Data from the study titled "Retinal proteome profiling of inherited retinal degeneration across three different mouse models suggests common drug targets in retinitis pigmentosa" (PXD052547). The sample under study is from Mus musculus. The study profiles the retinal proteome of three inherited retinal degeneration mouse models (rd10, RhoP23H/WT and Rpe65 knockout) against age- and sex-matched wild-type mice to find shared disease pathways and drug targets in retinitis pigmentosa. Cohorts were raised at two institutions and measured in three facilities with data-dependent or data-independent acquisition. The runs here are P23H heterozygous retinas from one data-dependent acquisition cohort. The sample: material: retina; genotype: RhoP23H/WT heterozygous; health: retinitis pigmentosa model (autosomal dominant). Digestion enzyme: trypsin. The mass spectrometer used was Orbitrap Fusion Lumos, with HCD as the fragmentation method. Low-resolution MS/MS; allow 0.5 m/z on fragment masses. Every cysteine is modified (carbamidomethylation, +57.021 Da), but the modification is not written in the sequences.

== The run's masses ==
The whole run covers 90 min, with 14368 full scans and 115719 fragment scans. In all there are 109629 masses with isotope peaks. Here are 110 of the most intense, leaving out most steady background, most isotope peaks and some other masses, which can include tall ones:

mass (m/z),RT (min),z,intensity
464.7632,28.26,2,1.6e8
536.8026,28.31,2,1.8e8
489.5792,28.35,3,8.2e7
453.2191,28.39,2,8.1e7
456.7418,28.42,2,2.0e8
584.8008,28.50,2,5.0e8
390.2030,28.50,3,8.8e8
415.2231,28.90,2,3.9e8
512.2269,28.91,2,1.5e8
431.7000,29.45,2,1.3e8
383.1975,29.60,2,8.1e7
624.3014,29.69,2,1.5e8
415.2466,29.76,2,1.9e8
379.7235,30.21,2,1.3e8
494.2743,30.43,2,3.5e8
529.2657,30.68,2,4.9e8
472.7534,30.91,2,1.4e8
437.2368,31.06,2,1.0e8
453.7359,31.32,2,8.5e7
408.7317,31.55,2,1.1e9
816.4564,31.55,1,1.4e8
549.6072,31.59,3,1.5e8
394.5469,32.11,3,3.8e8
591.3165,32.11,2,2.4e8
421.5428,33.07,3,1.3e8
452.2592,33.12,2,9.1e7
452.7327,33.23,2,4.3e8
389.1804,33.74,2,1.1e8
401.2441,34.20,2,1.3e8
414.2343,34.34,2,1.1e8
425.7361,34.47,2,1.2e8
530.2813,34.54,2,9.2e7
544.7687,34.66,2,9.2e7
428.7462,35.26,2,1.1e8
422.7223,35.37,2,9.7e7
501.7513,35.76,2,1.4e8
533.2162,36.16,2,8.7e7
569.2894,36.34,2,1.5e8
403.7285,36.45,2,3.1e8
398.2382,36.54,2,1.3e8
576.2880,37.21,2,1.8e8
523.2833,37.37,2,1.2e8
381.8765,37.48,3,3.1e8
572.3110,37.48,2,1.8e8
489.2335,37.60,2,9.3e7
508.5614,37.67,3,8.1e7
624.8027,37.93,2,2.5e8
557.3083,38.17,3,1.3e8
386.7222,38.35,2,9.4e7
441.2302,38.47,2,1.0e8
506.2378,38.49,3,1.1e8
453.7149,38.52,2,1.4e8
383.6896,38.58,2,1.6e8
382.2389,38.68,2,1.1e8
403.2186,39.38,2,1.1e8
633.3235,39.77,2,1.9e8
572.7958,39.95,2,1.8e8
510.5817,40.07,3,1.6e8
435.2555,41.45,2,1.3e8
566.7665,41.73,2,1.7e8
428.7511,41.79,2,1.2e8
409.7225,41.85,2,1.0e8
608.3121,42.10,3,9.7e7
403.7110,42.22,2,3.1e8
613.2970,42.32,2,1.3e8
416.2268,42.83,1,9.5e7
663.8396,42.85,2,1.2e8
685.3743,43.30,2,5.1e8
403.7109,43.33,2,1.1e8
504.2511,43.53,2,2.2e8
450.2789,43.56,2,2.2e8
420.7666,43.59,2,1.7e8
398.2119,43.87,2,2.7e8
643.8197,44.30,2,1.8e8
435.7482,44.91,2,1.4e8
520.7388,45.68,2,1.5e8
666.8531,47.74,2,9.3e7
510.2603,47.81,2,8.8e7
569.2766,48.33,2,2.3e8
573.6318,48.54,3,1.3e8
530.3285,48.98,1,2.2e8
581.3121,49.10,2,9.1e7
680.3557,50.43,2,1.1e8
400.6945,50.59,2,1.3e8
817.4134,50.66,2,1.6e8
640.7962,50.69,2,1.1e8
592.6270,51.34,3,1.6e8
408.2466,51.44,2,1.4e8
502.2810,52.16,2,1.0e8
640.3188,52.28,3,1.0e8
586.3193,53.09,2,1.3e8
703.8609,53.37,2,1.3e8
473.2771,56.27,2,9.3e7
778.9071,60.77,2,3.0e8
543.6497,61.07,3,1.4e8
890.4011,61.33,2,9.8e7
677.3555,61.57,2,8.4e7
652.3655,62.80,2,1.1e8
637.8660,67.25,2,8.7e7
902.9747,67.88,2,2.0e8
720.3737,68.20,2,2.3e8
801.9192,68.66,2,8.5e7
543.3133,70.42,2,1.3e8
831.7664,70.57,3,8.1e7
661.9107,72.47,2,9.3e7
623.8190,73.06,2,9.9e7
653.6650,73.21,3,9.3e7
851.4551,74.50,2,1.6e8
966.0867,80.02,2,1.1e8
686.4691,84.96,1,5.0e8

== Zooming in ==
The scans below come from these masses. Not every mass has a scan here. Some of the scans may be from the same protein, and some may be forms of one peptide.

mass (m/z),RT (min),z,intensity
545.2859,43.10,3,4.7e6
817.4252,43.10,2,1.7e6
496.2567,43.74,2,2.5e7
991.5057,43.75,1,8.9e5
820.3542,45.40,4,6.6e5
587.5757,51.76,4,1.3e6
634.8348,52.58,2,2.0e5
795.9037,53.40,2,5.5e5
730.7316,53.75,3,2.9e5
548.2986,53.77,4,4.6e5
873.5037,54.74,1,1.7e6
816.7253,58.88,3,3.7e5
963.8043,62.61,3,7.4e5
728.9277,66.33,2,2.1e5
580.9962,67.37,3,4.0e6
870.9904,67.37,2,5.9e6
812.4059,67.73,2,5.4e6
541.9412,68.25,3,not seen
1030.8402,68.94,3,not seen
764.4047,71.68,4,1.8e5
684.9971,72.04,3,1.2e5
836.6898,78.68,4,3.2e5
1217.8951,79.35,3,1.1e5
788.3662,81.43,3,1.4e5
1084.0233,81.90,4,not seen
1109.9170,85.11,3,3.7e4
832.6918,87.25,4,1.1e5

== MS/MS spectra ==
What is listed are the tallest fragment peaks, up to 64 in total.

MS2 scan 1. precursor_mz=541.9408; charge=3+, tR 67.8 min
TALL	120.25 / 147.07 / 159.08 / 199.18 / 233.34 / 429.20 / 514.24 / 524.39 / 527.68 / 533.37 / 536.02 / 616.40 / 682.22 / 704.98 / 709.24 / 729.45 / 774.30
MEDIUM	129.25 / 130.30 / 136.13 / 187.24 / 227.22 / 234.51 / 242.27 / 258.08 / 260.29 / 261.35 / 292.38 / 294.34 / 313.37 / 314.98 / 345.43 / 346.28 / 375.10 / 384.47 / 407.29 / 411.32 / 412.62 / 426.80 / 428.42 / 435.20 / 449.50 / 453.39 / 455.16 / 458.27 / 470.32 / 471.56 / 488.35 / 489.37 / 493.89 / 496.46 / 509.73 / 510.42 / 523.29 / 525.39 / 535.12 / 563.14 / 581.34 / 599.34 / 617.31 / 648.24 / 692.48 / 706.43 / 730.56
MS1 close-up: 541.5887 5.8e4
Assignment: YQDSSQWLQIDLK
Probability: 99%
Alternative assignments: none found
From: Retinoschisin (Rs1, Q9Z1L4)
Annotated peaks:
147.07: y1
260.29: y2
375.10: y3
488.35: y4
616.40: y5
729.45: y6
458.27: y7(2+)
709.24: b6
470.32: y4-18
599.34: y5-17
536.02: prec-18(3+)
136.13: imm Y
159.08: imm W
617.31: y5 iso1
730.56: y6 iso1

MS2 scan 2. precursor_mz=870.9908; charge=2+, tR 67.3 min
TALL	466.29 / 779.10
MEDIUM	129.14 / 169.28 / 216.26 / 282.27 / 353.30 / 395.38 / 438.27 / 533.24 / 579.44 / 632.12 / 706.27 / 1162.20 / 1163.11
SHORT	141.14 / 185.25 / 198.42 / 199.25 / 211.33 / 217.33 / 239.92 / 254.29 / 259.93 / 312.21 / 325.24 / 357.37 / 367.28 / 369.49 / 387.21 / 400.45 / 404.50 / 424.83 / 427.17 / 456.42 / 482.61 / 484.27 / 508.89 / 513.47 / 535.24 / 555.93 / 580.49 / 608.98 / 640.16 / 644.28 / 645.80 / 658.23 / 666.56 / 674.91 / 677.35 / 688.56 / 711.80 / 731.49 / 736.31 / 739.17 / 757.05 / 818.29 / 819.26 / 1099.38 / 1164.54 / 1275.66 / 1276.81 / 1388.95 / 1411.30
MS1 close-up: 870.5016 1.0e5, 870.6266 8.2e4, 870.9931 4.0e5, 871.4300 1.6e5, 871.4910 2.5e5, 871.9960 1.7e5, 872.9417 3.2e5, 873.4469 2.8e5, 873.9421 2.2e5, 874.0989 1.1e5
Assignment: IAPALISSGISVVEQEK
Probability: 99%
Alternative assignments: none found
From: Gamma-enolase (Eno2, P17183)
Annotated peaks:
404.50: y3
533.24: y4
632.12: y5
731.49: y6
818.29: y7
1275.66: y12
1388.95: y13
779.10: y15(2+)
185.25: b2
282.27: b3
353.30: b4
466.29: b5
579.44: b6
666.56: b7
129.14: y1-18
387.21: y3-17
254.29: a3
325.24: a4
438.27: a5
580.49: b6 iso1
819.26: y7 iso1
1276.81: y12 iso1

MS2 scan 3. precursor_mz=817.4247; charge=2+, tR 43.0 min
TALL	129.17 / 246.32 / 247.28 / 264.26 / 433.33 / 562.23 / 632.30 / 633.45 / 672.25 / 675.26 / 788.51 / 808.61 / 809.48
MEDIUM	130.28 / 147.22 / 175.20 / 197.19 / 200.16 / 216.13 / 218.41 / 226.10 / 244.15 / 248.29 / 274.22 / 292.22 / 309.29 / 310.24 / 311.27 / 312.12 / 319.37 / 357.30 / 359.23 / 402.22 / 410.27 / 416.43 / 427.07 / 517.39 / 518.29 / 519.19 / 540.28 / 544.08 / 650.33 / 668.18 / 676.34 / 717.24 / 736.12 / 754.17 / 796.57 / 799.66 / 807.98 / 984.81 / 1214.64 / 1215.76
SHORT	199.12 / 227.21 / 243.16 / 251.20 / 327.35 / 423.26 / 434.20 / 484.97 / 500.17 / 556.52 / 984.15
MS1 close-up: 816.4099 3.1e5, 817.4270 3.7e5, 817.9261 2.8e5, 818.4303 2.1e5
Assignment: QYKDDPVILENTAK
Probability: 99%
Alternative assignments: none found
From: ABPA20 (Scgb1b20, E9PWZ2)
Annotated peaks:
147.22: y1
319.37: y3
433.33: y4
562.23: y5
675.26: y6
788.51: y7
1214.64: y11
672.25: y12(2+)
292.22: b2
650.33: b5
129.17: y1-18
200.16: y2-18
274.22: b2-18
402.22: b3-18
517.39: b4-18
518.29: b4-17
632.30: b5-18
264.26: a2
808.61: prec-18(2+)
434.20: y4 iso1
676.34: y6 iso1

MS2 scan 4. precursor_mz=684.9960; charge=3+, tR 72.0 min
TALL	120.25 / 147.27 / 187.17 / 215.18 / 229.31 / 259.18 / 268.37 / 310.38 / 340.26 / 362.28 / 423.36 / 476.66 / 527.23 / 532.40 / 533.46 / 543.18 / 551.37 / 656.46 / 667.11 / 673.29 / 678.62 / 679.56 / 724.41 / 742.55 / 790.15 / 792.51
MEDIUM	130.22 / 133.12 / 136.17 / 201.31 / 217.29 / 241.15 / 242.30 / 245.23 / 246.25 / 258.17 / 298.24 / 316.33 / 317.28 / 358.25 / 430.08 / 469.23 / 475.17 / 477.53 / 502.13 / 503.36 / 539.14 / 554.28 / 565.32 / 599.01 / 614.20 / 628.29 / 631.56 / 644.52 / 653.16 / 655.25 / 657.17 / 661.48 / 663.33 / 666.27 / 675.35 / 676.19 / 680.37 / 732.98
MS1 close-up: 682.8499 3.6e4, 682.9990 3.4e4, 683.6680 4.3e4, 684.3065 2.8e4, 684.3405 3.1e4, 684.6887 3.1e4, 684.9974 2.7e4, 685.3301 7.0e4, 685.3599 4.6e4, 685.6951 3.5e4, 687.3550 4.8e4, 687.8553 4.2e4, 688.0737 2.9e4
Assignment: EEVEGESLDLCLQQLYK
Probability: 99%
Alternative assignments: none found
From: Protein phosphatase 1E (Ppm1e, Q80TL0)
Annotated peaks:
147.27: y1
310.38: y2
423.36: y3
551.37: y4
679.56: y5
792.51: y6
259.18: b2
358.25: b3
673.29: b6
631.56: b11(2+)
661.48: y5-18
241.15: b2-18
469.23: b4-18
655.25: b6-18
130.22: y1-17 or b2(2+)
340.26: b3-18 or y5(2+)
136.17: imm Y
680.37: y5 iso1

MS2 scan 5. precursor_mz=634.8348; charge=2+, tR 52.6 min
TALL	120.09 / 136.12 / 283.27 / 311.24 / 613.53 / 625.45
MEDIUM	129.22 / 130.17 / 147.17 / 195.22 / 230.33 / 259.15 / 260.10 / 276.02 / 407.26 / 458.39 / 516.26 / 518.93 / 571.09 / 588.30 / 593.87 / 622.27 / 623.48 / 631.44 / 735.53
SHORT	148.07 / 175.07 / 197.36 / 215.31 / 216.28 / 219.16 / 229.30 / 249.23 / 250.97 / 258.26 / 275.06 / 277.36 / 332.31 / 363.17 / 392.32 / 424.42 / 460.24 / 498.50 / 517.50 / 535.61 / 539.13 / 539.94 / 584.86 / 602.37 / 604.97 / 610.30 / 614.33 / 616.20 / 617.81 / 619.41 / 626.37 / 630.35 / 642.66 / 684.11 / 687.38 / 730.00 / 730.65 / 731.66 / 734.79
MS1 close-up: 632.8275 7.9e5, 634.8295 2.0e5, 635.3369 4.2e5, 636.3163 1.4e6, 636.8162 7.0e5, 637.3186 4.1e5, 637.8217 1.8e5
Assignment: FYLDVK(carb)QNAK
Probability: 90%
Alternative assignments: none found
From: Transcriptional activator protein Pur-alpha (Pura, P42669) (or a close relative)
Annotated peaks:
147.17: y1
332.31: y3
460.24: y4
631.44: y5
730.65: y6
311.24: b2
424.42: b3
129.22: y1-18
283.27: a2
625.45: prec-18(2+)
136.12: imm Y

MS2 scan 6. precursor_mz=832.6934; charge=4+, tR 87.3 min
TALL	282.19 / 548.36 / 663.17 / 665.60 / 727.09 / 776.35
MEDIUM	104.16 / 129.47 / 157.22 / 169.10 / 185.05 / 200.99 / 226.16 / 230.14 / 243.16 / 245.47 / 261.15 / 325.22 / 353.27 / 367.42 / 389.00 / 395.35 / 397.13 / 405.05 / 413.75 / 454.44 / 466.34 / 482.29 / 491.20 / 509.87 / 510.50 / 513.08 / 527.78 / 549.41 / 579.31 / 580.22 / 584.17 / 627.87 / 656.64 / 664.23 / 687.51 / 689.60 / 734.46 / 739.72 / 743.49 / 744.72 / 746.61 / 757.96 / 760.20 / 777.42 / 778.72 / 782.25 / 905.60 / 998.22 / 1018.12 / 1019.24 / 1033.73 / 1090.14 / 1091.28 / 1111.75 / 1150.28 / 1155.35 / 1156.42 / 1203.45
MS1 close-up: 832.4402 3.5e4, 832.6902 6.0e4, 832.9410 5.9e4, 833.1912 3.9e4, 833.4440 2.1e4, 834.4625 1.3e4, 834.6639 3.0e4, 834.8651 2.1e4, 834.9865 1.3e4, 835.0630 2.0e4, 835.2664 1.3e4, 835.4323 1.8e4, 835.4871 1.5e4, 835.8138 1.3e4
Assignment: IAPALISSGISVVEQEKLDNLMLELDGTENK selected as M+1
Probability: 50%
Alternative assignments: IAPALISSGISVVEQEKLDN(deam)LMLELDGTENK, 20%; IAPALISSGISVVEQ(deam)EKLDNLMLELDGTENK, 10%; another sequence or form, 20%
From: Gamma-enolase (Eno2, P17183)
Annotated peaks (top candidate):
261.15: y2
491.20: y4
548.36: y5
663.17: y6
776.35: y7
509.87: y9(2+)
746.61: y13(2+)
185.05: b2
282.19: b3
353.27: b4
466.34: b5
579.31: b6
1155.35: b22(2+)
243.16: y2-18
157.22: a2
905.60: y8 or b10-18
104.16: imm M
549.41: y5 iso1
580.22: b6 iso1
664.23: y6 iso1
777.42: y7 iso1

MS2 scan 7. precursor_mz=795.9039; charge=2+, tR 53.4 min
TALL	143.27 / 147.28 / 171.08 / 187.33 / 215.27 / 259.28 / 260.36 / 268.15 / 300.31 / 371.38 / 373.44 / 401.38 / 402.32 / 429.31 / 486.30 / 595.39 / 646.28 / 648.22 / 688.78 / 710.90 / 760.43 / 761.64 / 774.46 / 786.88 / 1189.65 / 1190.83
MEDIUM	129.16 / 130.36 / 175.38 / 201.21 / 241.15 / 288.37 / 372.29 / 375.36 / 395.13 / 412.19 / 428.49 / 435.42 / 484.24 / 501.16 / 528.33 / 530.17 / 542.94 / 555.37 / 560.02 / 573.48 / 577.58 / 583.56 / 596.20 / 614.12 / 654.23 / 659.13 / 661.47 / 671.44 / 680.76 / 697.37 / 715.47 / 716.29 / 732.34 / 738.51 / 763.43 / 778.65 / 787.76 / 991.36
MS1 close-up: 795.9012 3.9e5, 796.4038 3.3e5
Assignment: AVEEK(carb)ACNCLLLK
Probability: 90%
Alternative assignments: none found
From: Gamma-enolase (Eno2, P17183)
Annotated peaks:
147.28: y1
260.36: y2
373.44: y3
710.90: y11(2+)
300.31: b3
429.31: b4
671.44: b6
129.16: y1-18
143.27: a2
760.43: y6 or y12(2+)
786.88: prec-18(2+)

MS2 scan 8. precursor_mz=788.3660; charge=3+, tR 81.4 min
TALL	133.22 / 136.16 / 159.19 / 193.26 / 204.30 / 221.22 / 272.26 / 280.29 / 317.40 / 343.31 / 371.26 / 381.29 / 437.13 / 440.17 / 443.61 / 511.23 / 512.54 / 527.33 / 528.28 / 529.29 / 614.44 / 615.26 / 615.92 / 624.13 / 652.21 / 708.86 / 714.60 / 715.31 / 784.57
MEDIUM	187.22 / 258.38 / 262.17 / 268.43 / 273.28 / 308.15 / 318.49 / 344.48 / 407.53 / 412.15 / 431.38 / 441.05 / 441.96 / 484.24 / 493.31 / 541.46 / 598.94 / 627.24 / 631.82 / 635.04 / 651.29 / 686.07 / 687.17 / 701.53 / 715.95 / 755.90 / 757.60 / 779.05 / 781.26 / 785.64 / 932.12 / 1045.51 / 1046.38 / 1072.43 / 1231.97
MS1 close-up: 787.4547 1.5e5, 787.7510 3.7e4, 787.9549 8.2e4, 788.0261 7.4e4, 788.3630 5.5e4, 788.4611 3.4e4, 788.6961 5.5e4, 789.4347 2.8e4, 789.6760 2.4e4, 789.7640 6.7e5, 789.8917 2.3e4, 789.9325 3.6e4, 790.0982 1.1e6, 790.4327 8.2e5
Assignment: GYCFVSYLAHLVGDQDQFDK selected as M+1
Probability: 55%
Alternative assignments: another sequence or form, 45%
From: Aminopeptidase B (Rnpep, Q8VCT3), if the peptide is right
Annotated peaks:
262.17: y2
652.21: y5
651.29: y11(2+)
687.17: y12(2+)
221.22: b2
381.29: b3
528.28: b4
627.24: b5
193.26: a2
136.16: imm Y
529.29: b4 iso1

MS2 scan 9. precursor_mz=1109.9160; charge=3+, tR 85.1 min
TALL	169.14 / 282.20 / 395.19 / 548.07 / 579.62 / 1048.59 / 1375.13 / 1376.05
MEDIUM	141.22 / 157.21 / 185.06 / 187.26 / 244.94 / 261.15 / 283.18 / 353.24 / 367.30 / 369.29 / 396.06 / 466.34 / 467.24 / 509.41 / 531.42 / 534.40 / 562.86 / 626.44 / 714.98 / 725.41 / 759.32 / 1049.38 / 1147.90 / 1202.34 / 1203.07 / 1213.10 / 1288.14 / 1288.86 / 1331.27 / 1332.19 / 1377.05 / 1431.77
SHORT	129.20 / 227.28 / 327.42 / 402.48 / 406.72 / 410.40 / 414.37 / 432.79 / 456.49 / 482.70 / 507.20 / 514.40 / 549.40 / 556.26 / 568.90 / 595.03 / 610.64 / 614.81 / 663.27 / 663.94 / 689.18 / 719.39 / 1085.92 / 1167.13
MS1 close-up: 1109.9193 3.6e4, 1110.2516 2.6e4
Assignment: IAPALISSGISVVEQ(deam)EKLDNLMLELDGTENK
Probability: 35%
Alternative assignments: IAPALISSGISVVEQEKLDN(deam)LMLELDGTENK, 35%; IAPALISSGISVVEQEKLDNLMLELDGTENK selected as M+1, 5%; another sequence or form, 25%
From: Gamma-enolase (Eno2, P17183), if the peptide is right
Annotated peaks (top candidate):
261.15: y2
548.07: y5
663.27: y6
1203.07: y21(2+)
1288.14: y23(2+)
1375.13: y25(2+)
1431.77: y26(2+)
1048.59: y29(3+)
185.06: b2
282.20: b3
353.24: b4
466.34: b5
579.62: b6
129.20: y1-18
759.32: y7-17
157.21: a2

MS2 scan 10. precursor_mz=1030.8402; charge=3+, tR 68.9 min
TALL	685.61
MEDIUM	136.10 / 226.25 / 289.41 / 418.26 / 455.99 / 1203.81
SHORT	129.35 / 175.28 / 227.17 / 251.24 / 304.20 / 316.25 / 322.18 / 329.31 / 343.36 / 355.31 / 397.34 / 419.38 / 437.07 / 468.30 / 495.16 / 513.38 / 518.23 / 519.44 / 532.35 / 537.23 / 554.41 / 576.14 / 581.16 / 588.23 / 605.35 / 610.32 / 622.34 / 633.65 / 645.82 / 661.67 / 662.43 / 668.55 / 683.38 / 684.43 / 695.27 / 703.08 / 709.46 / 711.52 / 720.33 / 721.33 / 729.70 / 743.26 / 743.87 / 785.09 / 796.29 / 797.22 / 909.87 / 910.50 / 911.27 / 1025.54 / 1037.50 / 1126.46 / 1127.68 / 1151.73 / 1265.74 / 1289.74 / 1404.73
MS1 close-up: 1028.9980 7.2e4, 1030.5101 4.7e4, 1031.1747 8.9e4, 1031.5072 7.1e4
Assignment: KAEPQELLQLDGYTVDYTDPQPGLEGGR selected as M+1
Probability: 90%
Alternative assignments: none found
From: Calcium-dependent secretion activator 1 (Cadps, Q80TJ1)
Annotated peaks:
175.28: y1
289.41: y3
418.26: y4
588.23: y6
685.61: y7
343.36: y7(2+)
910.50: y9
1025.54: y10
1126.46: y11
1289.74: y12
1404.73: y13
329.31: b3
554.41: b5
683.38: b6
1037.50: b9
519.44: b9(2+)
1265.74: b11
136.10: imm Y
684.43: b6 iso1

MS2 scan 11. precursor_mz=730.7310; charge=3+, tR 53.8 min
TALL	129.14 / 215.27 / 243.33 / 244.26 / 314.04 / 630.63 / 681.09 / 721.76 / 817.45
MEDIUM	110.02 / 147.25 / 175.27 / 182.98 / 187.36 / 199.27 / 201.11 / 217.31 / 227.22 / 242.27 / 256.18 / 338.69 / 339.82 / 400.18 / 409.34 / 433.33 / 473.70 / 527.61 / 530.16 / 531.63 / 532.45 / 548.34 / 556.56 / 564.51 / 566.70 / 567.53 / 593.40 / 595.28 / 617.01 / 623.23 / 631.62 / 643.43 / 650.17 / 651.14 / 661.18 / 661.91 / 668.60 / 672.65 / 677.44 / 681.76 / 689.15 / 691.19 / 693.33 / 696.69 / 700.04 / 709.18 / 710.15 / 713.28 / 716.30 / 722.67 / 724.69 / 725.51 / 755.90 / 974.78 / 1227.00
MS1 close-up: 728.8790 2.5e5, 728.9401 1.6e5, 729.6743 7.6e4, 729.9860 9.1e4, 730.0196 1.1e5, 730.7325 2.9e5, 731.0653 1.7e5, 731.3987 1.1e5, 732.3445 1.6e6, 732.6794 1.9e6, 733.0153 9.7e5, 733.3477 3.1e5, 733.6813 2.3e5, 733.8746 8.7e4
Assignment: LEAELAAHEPAIQGVLDTGKK
Probability: 99%
Alternative assignments: none found
From: Spectrin alpha chain, non-erythrocytic 1 (Sptan1, P16546)
Annotated peaks:
147.25: y1
433.33: y4
217.31: y4(2+)
548.34: y5
817.45: y8
530.16: y10(2+)
974.78: y19(2+)
650.17: y19(3+)
693.33: y20(3+)
243.33: b2
314.04: b3
531.63: b10(2+)
566.70: b11(2+)
623.23: b12(2+)
716.30: b14(2+)
129.14: y1-18
643.43: y6-18
215.27: a2
409.34: y8(2+) or b8-18(2+)
556.56: y11-18(2+) or b5
110.02: imm H

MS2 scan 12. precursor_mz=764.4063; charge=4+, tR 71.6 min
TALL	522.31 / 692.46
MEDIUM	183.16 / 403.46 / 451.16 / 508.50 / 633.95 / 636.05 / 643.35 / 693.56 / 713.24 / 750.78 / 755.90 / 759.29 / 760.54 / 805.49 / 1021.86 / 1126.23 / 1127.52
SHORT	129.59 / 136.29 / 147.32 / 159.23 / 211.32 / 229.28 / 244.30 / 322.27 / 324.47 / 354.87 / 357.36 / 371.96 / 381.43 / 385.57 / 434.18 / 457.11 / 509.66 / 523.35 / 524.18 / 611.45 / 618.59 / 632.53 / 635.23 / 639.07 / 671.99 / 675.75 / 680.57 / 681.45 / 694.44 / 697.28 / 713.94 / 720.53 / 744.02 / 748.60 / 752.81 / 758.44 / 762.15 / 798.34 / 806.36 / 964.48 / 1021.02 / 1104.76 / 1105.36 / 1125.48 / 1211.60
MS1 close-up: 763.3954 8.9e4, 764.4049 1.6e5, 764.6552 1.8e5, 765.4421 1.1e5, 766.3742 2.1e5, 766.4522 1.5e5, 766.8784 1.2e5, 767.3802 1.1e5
Assignment: KVEQK(carb)IANDNSLNHEYLPILGLAEFR
Probability: 20%
Alternative assignments: K(carb)VEQKIANDNSLNHEYLPILGLAEFR, 5%; another sequence or form, 75%
From: Aspartate aminotransferase, cytoplasmic (Got1, P05201), if the peptide is right
Annotated peaks (top candidate):
322.27: y2
451.16: y3
522.31: y4
635.23: y5
692.46: y6
805.49: y7
403.46: y7(2+)
508.50: y9(2+)
357.36: b3
636.05: b11(2+)
643.35: b16(3+)
713.24: b18(3+)
750.78: b19(3+)
434.18: y3-17
211.32: b2-17
136.29: imm Y
523.35: y4 iso1
693.56: y6 iso1
806.36: y7 iso1

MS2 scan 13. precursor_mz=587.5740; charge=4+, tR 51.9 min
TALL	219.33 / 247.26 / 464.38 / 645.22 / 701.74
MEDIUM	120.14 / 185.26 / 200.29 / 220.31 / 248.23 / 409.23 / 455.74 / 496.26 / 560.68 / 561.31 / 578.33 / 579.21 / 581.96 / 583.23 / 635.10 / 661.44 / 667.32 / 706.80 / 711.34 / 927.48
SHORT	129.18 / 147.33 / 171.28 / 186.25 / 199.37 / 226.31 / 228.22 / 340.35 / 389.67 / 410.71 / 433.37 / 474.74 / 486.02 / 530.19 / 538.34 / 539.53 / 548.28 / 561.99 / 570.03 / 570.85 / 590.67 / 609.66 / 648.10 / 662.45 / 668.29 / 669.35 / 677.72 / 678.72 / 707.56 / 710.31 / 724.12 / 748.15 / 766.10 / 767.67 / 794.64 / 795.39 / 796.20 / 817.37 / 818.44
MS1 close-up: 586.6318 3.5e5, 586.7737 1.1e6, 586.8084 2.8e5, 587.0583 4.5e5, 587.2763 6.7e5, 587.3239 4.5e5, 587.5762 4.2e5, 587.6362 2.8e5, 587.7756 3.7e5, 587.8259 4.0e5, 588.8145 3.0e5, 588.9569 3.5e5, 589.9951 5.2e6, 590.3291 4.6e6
Assignment: RLEAELAAHEPAIQGVLDTGKK selected as M+1
Probability: 65%
Alternative assignments: RLEAELAAHEPAIQ(deam)GVLDTGKK, 10%; another sequence or form, 25%
From: Spectrin alpha chain, non-erythrocytic 1 (Sptan1, P16546), if the peptide is right
Annotated peaks (top candidate):
433.37: y4
548.28: y5
661.44: y6
817.37: y8
409.23: y8(2+)
200.29: b3(2+)
496.26: b9(2+)
645.22: b12(2+)
701.74: b13(2+)
927.48: y9-18
129.18: a1 or y1-18
662.45: y6 iso1
818.44: y8 iso1

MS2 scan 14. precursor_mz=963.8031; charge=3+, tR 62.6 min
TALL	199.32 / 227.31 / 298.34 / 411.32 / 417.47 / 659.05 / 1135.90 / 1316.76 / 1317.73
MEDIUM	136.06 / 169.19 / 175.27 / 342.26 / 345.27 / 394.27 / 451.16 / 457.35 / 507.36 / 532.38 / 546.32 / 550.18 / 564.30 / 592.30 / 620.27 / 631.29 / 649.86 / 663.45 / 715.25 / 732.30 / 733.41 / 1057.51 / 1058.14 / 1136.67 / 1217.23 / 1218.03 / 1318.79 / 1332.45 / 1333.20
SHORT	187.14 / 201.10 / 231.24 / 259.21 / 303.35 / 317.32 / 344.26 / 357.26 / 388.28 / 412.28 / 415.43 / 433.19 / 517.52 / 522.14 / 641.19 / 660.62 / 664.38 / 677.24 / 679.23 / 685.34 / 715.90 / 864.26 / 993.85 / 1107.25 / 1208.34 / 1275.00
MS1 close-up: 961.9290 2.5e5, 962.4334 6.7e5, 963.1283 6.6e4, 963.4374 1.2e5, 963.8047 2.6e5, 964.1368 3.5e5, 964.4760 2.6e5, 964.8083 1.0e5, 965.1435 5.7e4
Assignment: LIDDYGVEEEPAELPEGTSLTVDNKR
Probability: 99%
Alternative assignments: none found
From: Transcriptional activator protein Pur-alpha (Pura, P42669)
Annotated peaks:
175.27: y1
303.35: y2
417.47: y3
532.38: y4
631.29: y5
732.30: y6
517.52: y9(2+)
1316.76: y12
659.05: y12(2+)
864.26: y16(2+)
1057.51: y19(2+)
1107.25: y20(2+)
1135.90: y21(2+)
1217.23: y22(2+)
1275.00: y23(2+)
1332.45: y24(2+)
227.31: b2
342.26: b3
457.35: b4
620.27: b5
677.24: b6
1208.34: y22-18(2+)
199.32: a2
592.30: a5
136.06: imm Y
1317.73: y12 iso1

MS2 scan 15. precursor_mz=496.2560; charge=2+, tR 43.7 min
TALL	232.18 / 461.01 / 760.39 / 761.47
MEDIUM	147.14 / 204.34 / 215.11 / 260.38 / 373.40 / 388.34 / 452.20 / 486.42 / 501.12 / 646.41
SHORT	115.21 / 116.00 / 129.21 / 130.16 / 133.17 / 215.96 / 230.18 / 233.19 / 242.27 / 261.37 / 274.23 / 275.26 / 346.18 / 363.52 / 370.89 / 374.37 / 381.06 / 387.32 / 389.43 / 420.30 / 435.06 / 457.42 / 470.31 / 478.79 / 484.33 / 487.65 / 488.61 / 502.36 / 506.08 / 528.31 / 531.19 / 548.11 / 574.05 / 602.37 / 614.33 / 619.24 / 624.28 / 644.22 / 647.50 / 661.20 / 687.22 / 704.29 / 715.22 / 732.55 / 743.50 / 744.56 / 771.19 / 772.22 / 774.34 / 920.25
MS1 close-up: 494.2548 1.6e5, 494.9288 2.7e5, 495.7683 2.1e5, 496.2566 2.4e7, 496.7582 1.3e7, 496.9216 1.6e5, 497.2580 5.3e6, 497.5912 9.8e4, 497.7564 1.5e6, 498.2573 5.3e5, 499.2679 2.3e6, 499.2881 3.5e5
Relative to scan 7, the neutral mass is about 599.30 Da lighter. The peaks in common include scan 7's y1, y2 and y3.
Assignment: ACNCLLLK
Probability: 99%
Alternative assignments: none found
From: Gamma-enolase (Eno2, P17183) (or a close relative)
Annotated peaks:
147.14: y1
260.38: y2
373.40: y3
486.42: y4
646.41: y5
760.39: y6
461.01: y7(2+)
232.18: b2
346.18: b3
506.08: b4
619.24: b5
732.55: b6
129.21: y1-18
130.16: y1-17
242.27: y2-18
743.50: y6-17
215.11: b2-17
602.37: b5-17
715.22: b6-17
204.34: a2
374.37: y3 iso1
647.50: y5 iso1
744.56: y6-17 iso1
761.47: y6 iso1

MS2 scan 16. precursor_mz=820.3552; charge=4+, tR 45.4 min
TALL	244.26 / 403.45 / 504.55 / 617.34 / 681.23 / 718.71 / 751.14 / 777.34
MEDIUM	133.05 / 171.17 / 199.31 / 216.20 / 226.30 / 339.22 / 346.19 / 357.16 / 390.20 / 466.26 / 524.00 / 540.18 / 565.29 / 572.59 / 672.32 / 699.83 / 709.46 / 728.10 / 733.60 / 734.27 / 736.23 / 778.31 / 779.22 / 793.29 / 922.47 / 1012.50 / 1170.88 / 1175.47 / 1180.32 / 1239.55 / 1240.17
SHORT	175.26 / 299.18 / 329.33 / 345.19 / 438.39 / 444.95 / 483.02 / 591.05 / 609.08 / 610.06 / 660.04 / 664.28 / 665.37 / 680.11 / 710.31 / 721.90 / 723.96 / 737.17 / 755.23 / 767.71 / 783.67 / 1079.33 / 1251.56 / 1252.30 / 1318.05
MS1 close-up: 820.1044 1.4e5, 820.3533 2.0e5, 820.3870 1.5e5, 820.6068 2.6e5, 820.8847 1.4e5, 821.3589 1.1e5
Assignment: AADAHVDAHYYEQNEQPTGTCAACITGGNR selected as M+1
Probability: 40%
Alternative assignments: AADAHVDAHYYEQNEQ(deam)PTGTCAACITGGNR, 25%; AADAHVDAHYYEQN(deam)EQPTGTCAACITGGNR, 15%; another sequence or form, 20%
From: Adenosine kinase (Adk, P55264), if the peptide is right
Annotated peaks (top candidate):
175.26: y1
346.19: y3
403.45: y4
504.55: y5
617.34: y6
777.34: y7
1079.33: y10
591.05: y11(2+)
718.71: y14(2+)
466.26: b5
565.29: b6
680.11: b7
751.14: b8
444.95: b9(2+)
672.32: b12(2+)
736.23: b13(2+)
793.29: b14(2+)
572.59: b15(3+)
681.23: b18(3+)
1180.32: y11 or b21(2+)
778.31: y7 iso1

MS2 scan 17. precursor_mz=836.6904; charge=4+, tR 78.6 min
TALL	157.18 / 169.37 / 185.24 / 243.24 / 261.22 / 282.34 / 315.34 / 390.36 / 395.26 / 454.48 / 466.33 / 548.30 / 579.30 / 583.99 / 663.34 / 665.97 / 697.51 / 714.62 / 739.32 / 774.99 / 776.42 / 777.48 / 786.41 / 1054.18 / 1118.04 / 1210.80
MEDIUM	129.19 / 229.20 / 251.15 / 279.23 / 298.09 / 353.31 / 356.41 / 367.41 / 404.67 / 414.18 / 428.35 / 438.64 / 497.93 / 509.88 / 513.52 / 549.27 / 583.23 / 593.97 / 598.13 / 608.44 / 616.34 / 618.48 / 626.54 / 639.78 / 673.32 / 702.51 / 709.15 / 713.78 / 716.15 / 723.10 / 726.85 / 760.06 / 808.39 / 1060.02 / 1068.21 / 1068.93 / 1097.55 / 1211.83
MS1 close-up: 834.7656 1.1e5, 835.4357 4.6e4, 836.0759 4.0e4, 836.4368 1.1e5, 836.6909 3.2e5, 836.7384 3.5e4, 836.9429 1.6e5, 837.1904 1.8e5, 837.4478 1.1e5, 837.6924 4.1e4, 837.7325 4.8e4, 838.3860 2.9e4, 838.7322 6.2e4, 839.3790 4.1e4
Assignment: IAPALISSGISVVEQEKLDNLM(ox)LELDGTENK selected as M+1
Probability: 70%
Alternative assignments: IAPALISSGISVVEQEKLDN(deam)LM(ox)LELDGTENK, 15%; another sequence or form, 15%
From: Gamma-enolase (Eno2, P17183)
Annotated peaks (top candidate):
261.22: y2
390.36: y3
548.30: y5
663.34: y6
776.42: y7
509.88: y9(2+)
639.78: y11(2+)
583.99: y15(3+)
1068.21: y18(2+)
1118.04: y19(2+)
1210.80: y21(2+)
185.24: b2
282.34: b3
353.31: b4
466.33: b5
579.30: b6
129.19: y1-18
243.24: y2-18
157.18: a2
549.27: y5 iso1
777.48: y7 iso1

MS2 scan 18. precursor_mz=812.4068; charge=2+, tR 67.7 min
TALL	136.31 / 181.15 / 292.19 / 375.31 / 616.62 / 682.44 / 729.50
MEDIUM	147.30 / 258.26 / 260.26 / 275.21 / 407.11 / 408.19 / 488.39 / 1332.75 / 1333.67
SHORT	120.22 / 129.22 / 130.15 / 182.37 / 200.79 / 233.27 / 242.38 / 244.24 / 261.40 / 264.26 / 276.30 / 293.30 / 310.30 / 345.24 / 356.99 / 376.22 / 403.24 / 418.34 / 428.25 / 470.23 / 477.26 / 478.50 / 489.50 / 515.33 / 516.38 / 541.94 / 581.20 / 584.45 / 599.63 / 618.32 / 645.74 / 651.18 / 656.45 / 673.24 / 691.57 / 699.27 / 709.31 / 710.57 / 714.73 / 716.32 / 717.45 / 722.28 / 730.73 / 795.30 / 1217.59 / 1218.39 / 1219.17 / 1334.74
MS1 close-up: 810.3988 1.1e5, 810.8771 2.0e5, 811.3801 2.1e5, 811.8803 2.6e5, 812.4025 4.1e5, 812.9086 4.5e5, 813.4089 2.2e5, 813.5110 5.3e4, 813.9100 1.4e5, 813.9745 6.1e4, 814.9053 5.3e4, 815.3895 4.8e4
Same neutral mass as scan 1, at another charge and at about the same time. Shared peaks include that scan's b6, y1, y2, y3, y4, y5 and y6.
Assignment: YQDSSQWLQIDLK
Probability: 99%
Alternative assignments: none found
From: Retinoschisin (Rs1, Q9Z1L4)
Annotated peaks:
147.30: y1
260.26: y2
375.31: y3
488.39: y4
616.62: y5
729.50: y6
1332.75: y11
292.19: b2
407.11: b3
581.20: b5
709.31: b6
129.22: y1-18
275.21: b2-17
477.26: b4-17
264.26: a2
376.22: y3 iso1
489.50: y4 iso1

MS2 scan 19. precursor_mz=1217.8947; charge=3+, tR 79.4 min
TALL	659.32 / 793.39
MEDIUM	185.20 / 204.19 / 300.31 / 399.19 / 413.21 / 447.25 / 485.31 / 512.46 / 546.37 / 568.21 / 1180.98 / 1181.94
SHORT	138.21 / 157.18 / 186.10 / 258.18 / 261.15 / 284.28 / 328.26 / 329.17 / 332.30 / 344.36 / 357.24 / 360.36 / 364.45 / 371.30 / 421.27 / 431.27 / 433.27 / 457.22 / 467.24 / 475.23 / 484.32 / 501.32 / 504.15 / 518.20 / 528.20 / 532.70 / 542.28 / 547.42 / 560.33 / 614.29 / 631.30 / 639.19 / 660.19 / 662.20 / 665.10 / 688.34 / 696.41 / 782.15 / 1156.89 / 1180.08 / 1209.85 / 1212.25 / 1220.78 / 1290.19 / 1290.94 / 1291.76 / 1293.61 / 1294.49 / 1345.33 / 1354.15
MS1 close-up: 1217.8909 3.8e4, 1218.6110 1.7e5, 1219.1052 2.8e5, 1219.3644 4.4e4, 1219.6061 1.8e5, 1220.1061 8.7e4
Assignment: AIVEDCSGIQFAPYTWSYPGIDKDFQ(deam)DSGLDR
Probability: 85%
Alternative assignments: another sequence or form, 15%
From: Tubulin-specific chaperone C (Tbcc, Q8VCN9)
Annotated peaks:
1180.98: y20(2+)
1290.19: y22(2+)
1354.15: y23(2+)
185.20: b2
284.28: b3
413.21: b4
688.34: b6
1220.78: b11

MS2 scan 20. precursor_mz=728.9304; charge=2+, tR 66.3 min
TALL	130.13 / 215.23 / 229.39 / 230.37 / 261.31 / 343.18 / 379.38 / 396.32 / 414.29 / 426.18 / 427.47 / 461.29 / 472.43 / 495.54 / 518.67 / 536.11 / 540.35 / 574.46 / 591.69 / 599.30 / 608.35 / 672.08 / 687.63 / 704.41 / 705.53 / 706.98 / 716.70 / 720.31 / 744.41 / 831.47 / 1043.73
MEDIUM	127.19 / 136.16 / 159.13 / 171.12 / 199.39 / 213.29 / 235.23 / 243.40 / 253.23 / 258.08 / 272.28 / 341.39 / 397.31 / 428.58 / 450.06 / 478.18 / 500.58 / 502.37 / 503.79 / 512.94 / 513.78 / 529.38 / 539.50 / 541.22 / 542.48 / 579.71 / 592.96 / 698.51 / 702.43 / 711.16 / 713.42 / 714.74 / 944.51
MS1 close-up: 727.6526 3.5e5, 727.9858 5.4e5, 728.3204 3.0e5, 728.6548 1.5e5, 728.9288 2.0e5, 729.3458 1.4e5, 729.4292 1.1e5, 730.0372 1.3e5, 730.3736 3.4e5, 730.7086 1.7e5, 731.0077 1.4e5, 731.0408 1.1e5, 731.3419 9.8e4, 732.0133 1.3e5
Assignment: EIK(carb)VISGILTQGR
Probability: 90%
Alternative assignments: none found
From: Retinoschisin (Rs1, Q9Z1L4)
Annotated peaks:
461.29: y4
574.46: y5
687.63: y6
744.41: y7
831.47: y8
944.51: y9
1043.73: y10
243.40: b2
414.29: b3
713.42: b6
396.32: b3-18
215.23: a2
608.35: b5-18 or y11(2+)
720.31: prec-18(2+)

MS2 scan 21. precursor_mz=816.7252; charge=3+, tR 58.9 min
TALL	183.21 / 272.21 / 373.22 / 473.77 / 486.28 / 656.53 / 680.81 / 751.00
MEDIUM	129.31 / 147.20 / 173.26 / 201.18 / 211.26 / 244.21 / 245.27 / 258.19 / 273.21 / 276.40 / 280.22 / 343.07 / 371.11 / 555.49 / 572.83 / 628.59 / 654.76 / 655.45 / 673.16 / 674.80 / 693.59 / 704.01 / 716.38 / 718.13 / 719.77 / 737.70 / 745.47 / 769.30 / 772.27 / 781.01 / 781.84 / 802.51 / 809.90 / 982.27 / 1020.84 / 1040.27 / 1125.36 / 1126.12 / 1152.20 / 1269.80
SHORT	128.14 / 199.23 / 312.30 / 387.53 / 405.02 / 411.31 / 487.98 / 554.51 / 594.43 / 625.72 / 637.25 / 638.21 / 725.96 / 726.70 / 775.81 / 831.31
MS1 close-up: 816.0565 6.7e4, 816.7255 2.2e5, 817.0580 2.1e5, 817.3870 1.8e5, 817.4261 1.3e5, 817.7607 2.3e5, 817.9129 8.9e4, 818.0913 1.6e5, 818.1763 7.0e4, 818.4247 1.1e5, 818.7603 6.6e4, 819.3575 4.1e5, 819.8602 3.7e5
Assignment: (pyro)-QCVDSTLTEEDKIHATTFIEK
Probability: 99%
Alternative assignments: none found
From: ABPA20 (Scgb1b20, E9PWZ2)
Annotated peaks:
147.20: y1
276.40: y2
637.25: y5
473.77: y8(2+)
594.43: y10(2+)
716.38: y12(2+)
781.01: y13(2+)
982.27: y17(2+)
693.59: y18(3+)
726.70: y19(3+)
272.21: b2
371.11: b3
486.28: b4
258.19: y2-18
769.30: b7-18

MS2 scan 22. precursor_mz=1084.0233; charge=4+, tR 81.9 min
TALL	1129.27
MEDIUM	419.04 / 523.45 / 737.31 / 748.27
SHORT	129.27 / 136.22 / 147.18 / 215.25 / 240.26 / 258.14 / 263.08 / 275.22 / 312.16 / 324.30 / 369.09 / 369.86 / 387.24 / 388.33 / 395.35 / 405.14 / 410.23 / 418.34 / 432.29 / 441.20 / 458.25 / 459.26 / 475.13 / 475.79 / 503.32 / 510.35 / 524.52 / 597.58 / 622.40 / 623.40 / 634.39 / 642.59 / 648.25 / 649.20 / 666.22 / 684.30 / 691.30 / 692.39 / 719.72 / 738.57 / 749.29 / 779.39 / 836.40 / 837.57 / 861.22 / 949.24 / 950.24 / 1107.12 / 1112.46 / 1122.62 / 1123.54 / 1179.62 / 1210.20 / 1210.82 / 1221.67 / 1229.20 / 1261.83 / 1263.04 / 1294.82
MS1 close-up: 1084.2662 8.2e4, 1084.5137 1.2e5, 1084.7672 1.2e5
Assignment: HSNALVDVLPPEADSSIMMLTSDQKPDVMYADIGGMDIQK selected as M+1
Probability: 60%
Alternative assignments: HSNALVDVLPPEADSSIMMLTSDQ(deam)KPDVMYADIGGMDIQK, 20%; another sequence or form, 20%
From: 26S proteasome regulatory subunit 6B (Psmc4, P54775), if the peptide is right
Annotated peaks (top candidate):
147.18: y1
275.22: y2
388.33: y3
503.32: y4
634.39: y5
691.30: y6
748.27: y7
410.23: b4
622.40: b6
737.31: b7
836.40: b8
419.04: b8(2+)
258.14: y2-17
136.22: imm Y
623.40: b6 iso1
692.39: y6 iso1
749.29: y7 iso1
837.57: b8 iso1

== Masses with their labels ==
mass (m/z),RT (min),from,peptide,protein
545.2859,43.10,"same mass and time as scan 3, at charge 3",QYKDDPVILENTAK,Scgb1b20
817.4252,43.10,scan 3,QYKDDPVILENTAK,Scgb1b20
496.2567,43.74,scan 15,ACNCLLLK,Eno2 (or a close relative)
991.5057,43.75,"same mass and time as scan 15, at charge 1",ACNCLLLK,Eno2 (or a close relative)
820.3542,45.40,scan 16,AADAHVDAHYYEQNEQPTGTCAACITGGNR selected as M+1 (only a guess),"Adk, if the peptide is right"
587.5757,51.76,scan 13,RLEAELAAHEPAIQGVLDTGKK selected as M+1 (uncertain),"Sptan1, if the peptide is right"
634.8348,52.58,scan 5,FYLDVK(carb)QNAK,Pura (or a close relative)
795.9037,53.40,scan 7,AVEEK(carb)ACNCLLLK,Eno2
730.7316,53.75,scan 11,LEAELAAHEPAIQGVLDTGKK,Sptan1
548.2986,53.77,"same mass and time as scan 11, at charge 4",LEAELAAHEPAIQGVLDTGKK,Sptan1
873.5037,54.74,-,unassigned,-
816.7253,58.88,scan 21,(pyro)-QCVDSTLTEEDKIHATTFIEK,Scgb1b20
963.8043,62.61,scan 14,LIDDYGVEEEPAELPEGTSLTVDNKR,Pura
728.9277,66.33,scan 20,EIK(carb)VISGILTQGR,Rs1
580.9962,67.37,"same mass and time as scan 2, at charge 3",IAPALISSGISVVEQEK,Eno2
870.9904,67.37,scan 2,IAPALISSGISVVEQEK,Eno2
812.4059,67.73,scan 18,YQDSSQWLQIDLK,Rs1
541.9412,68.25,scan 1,YQDSSQWLQIDLK,Rs1
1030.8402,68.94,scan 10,KAEPQELLQLDGYTVDYTDPQPGLEGGR selected as M+1,Cadps
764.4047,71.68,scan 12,KVEQK(carb)IANDNSLNHEYLPILGLAEFR (only a guess),"Got1, if the peptide is right"
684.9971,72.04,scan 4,EEVEGESLDLCLQQLYK,Ppm1e
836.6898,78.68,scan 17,IAPALISSGISVVEQEKLDNLM(ox)LELDGTENK selected as M+1 (uncertain),Eno2
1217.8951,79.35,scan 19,AIVEDCSGIQFAPYTWSYPGIDKDFQ(deam)DSGLDR,Tbcc
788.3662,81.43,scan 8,GYCFVSYLAHLVGDQDQFDK selected as M+1 (uncertain),"Rnpep, if the peptide is right"
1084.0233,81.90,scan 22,HSNALVDVLPPEADSSIMMLTSDQKPDVMYADIGGMDIQK selected as M+1 (uncertain),"Psmc4, if the peptide is right"
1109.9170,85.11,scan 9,IAPALISSGISVVEQ(deam)EKLDNLMLELDGTENK (only a guess),"Eno2, if the peptide is right"
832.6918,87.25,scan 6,IAPALISSGISVVEQEKLDNLMLELDGTENK selected as M+1 (modification uncertain),Eno2

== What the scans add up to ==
- Scans 1, 18 and 20: 2 peptides of Retinoschisin (Rs1, Q9Z1L4). These scans cover residues 116-141 of its 224 residues.
- Scans 2, 6, 7, 15 and 17: 4 peptides of Gamma-enolase (Eno2, P17183). These scans cover residues 73-103 and 331-343 of its 434 residues. 1 of the peptides could also come from a close relative. Scan 9 may belong here too.
- Scans 3 and 21: 2 peptides of ABPA20 (Scgb1b20, E9PWZ2). These scans cover residues 50-63 and 66-86 of its 93 residues.
- Scans 5 and 14: 2 peptides of Transcriptional activator protein Pur-alpha (Pura, P42669). These scans cover residues 72-81 and 204-229 of its 321 residues. 1 of the peptides could also come from a close relative.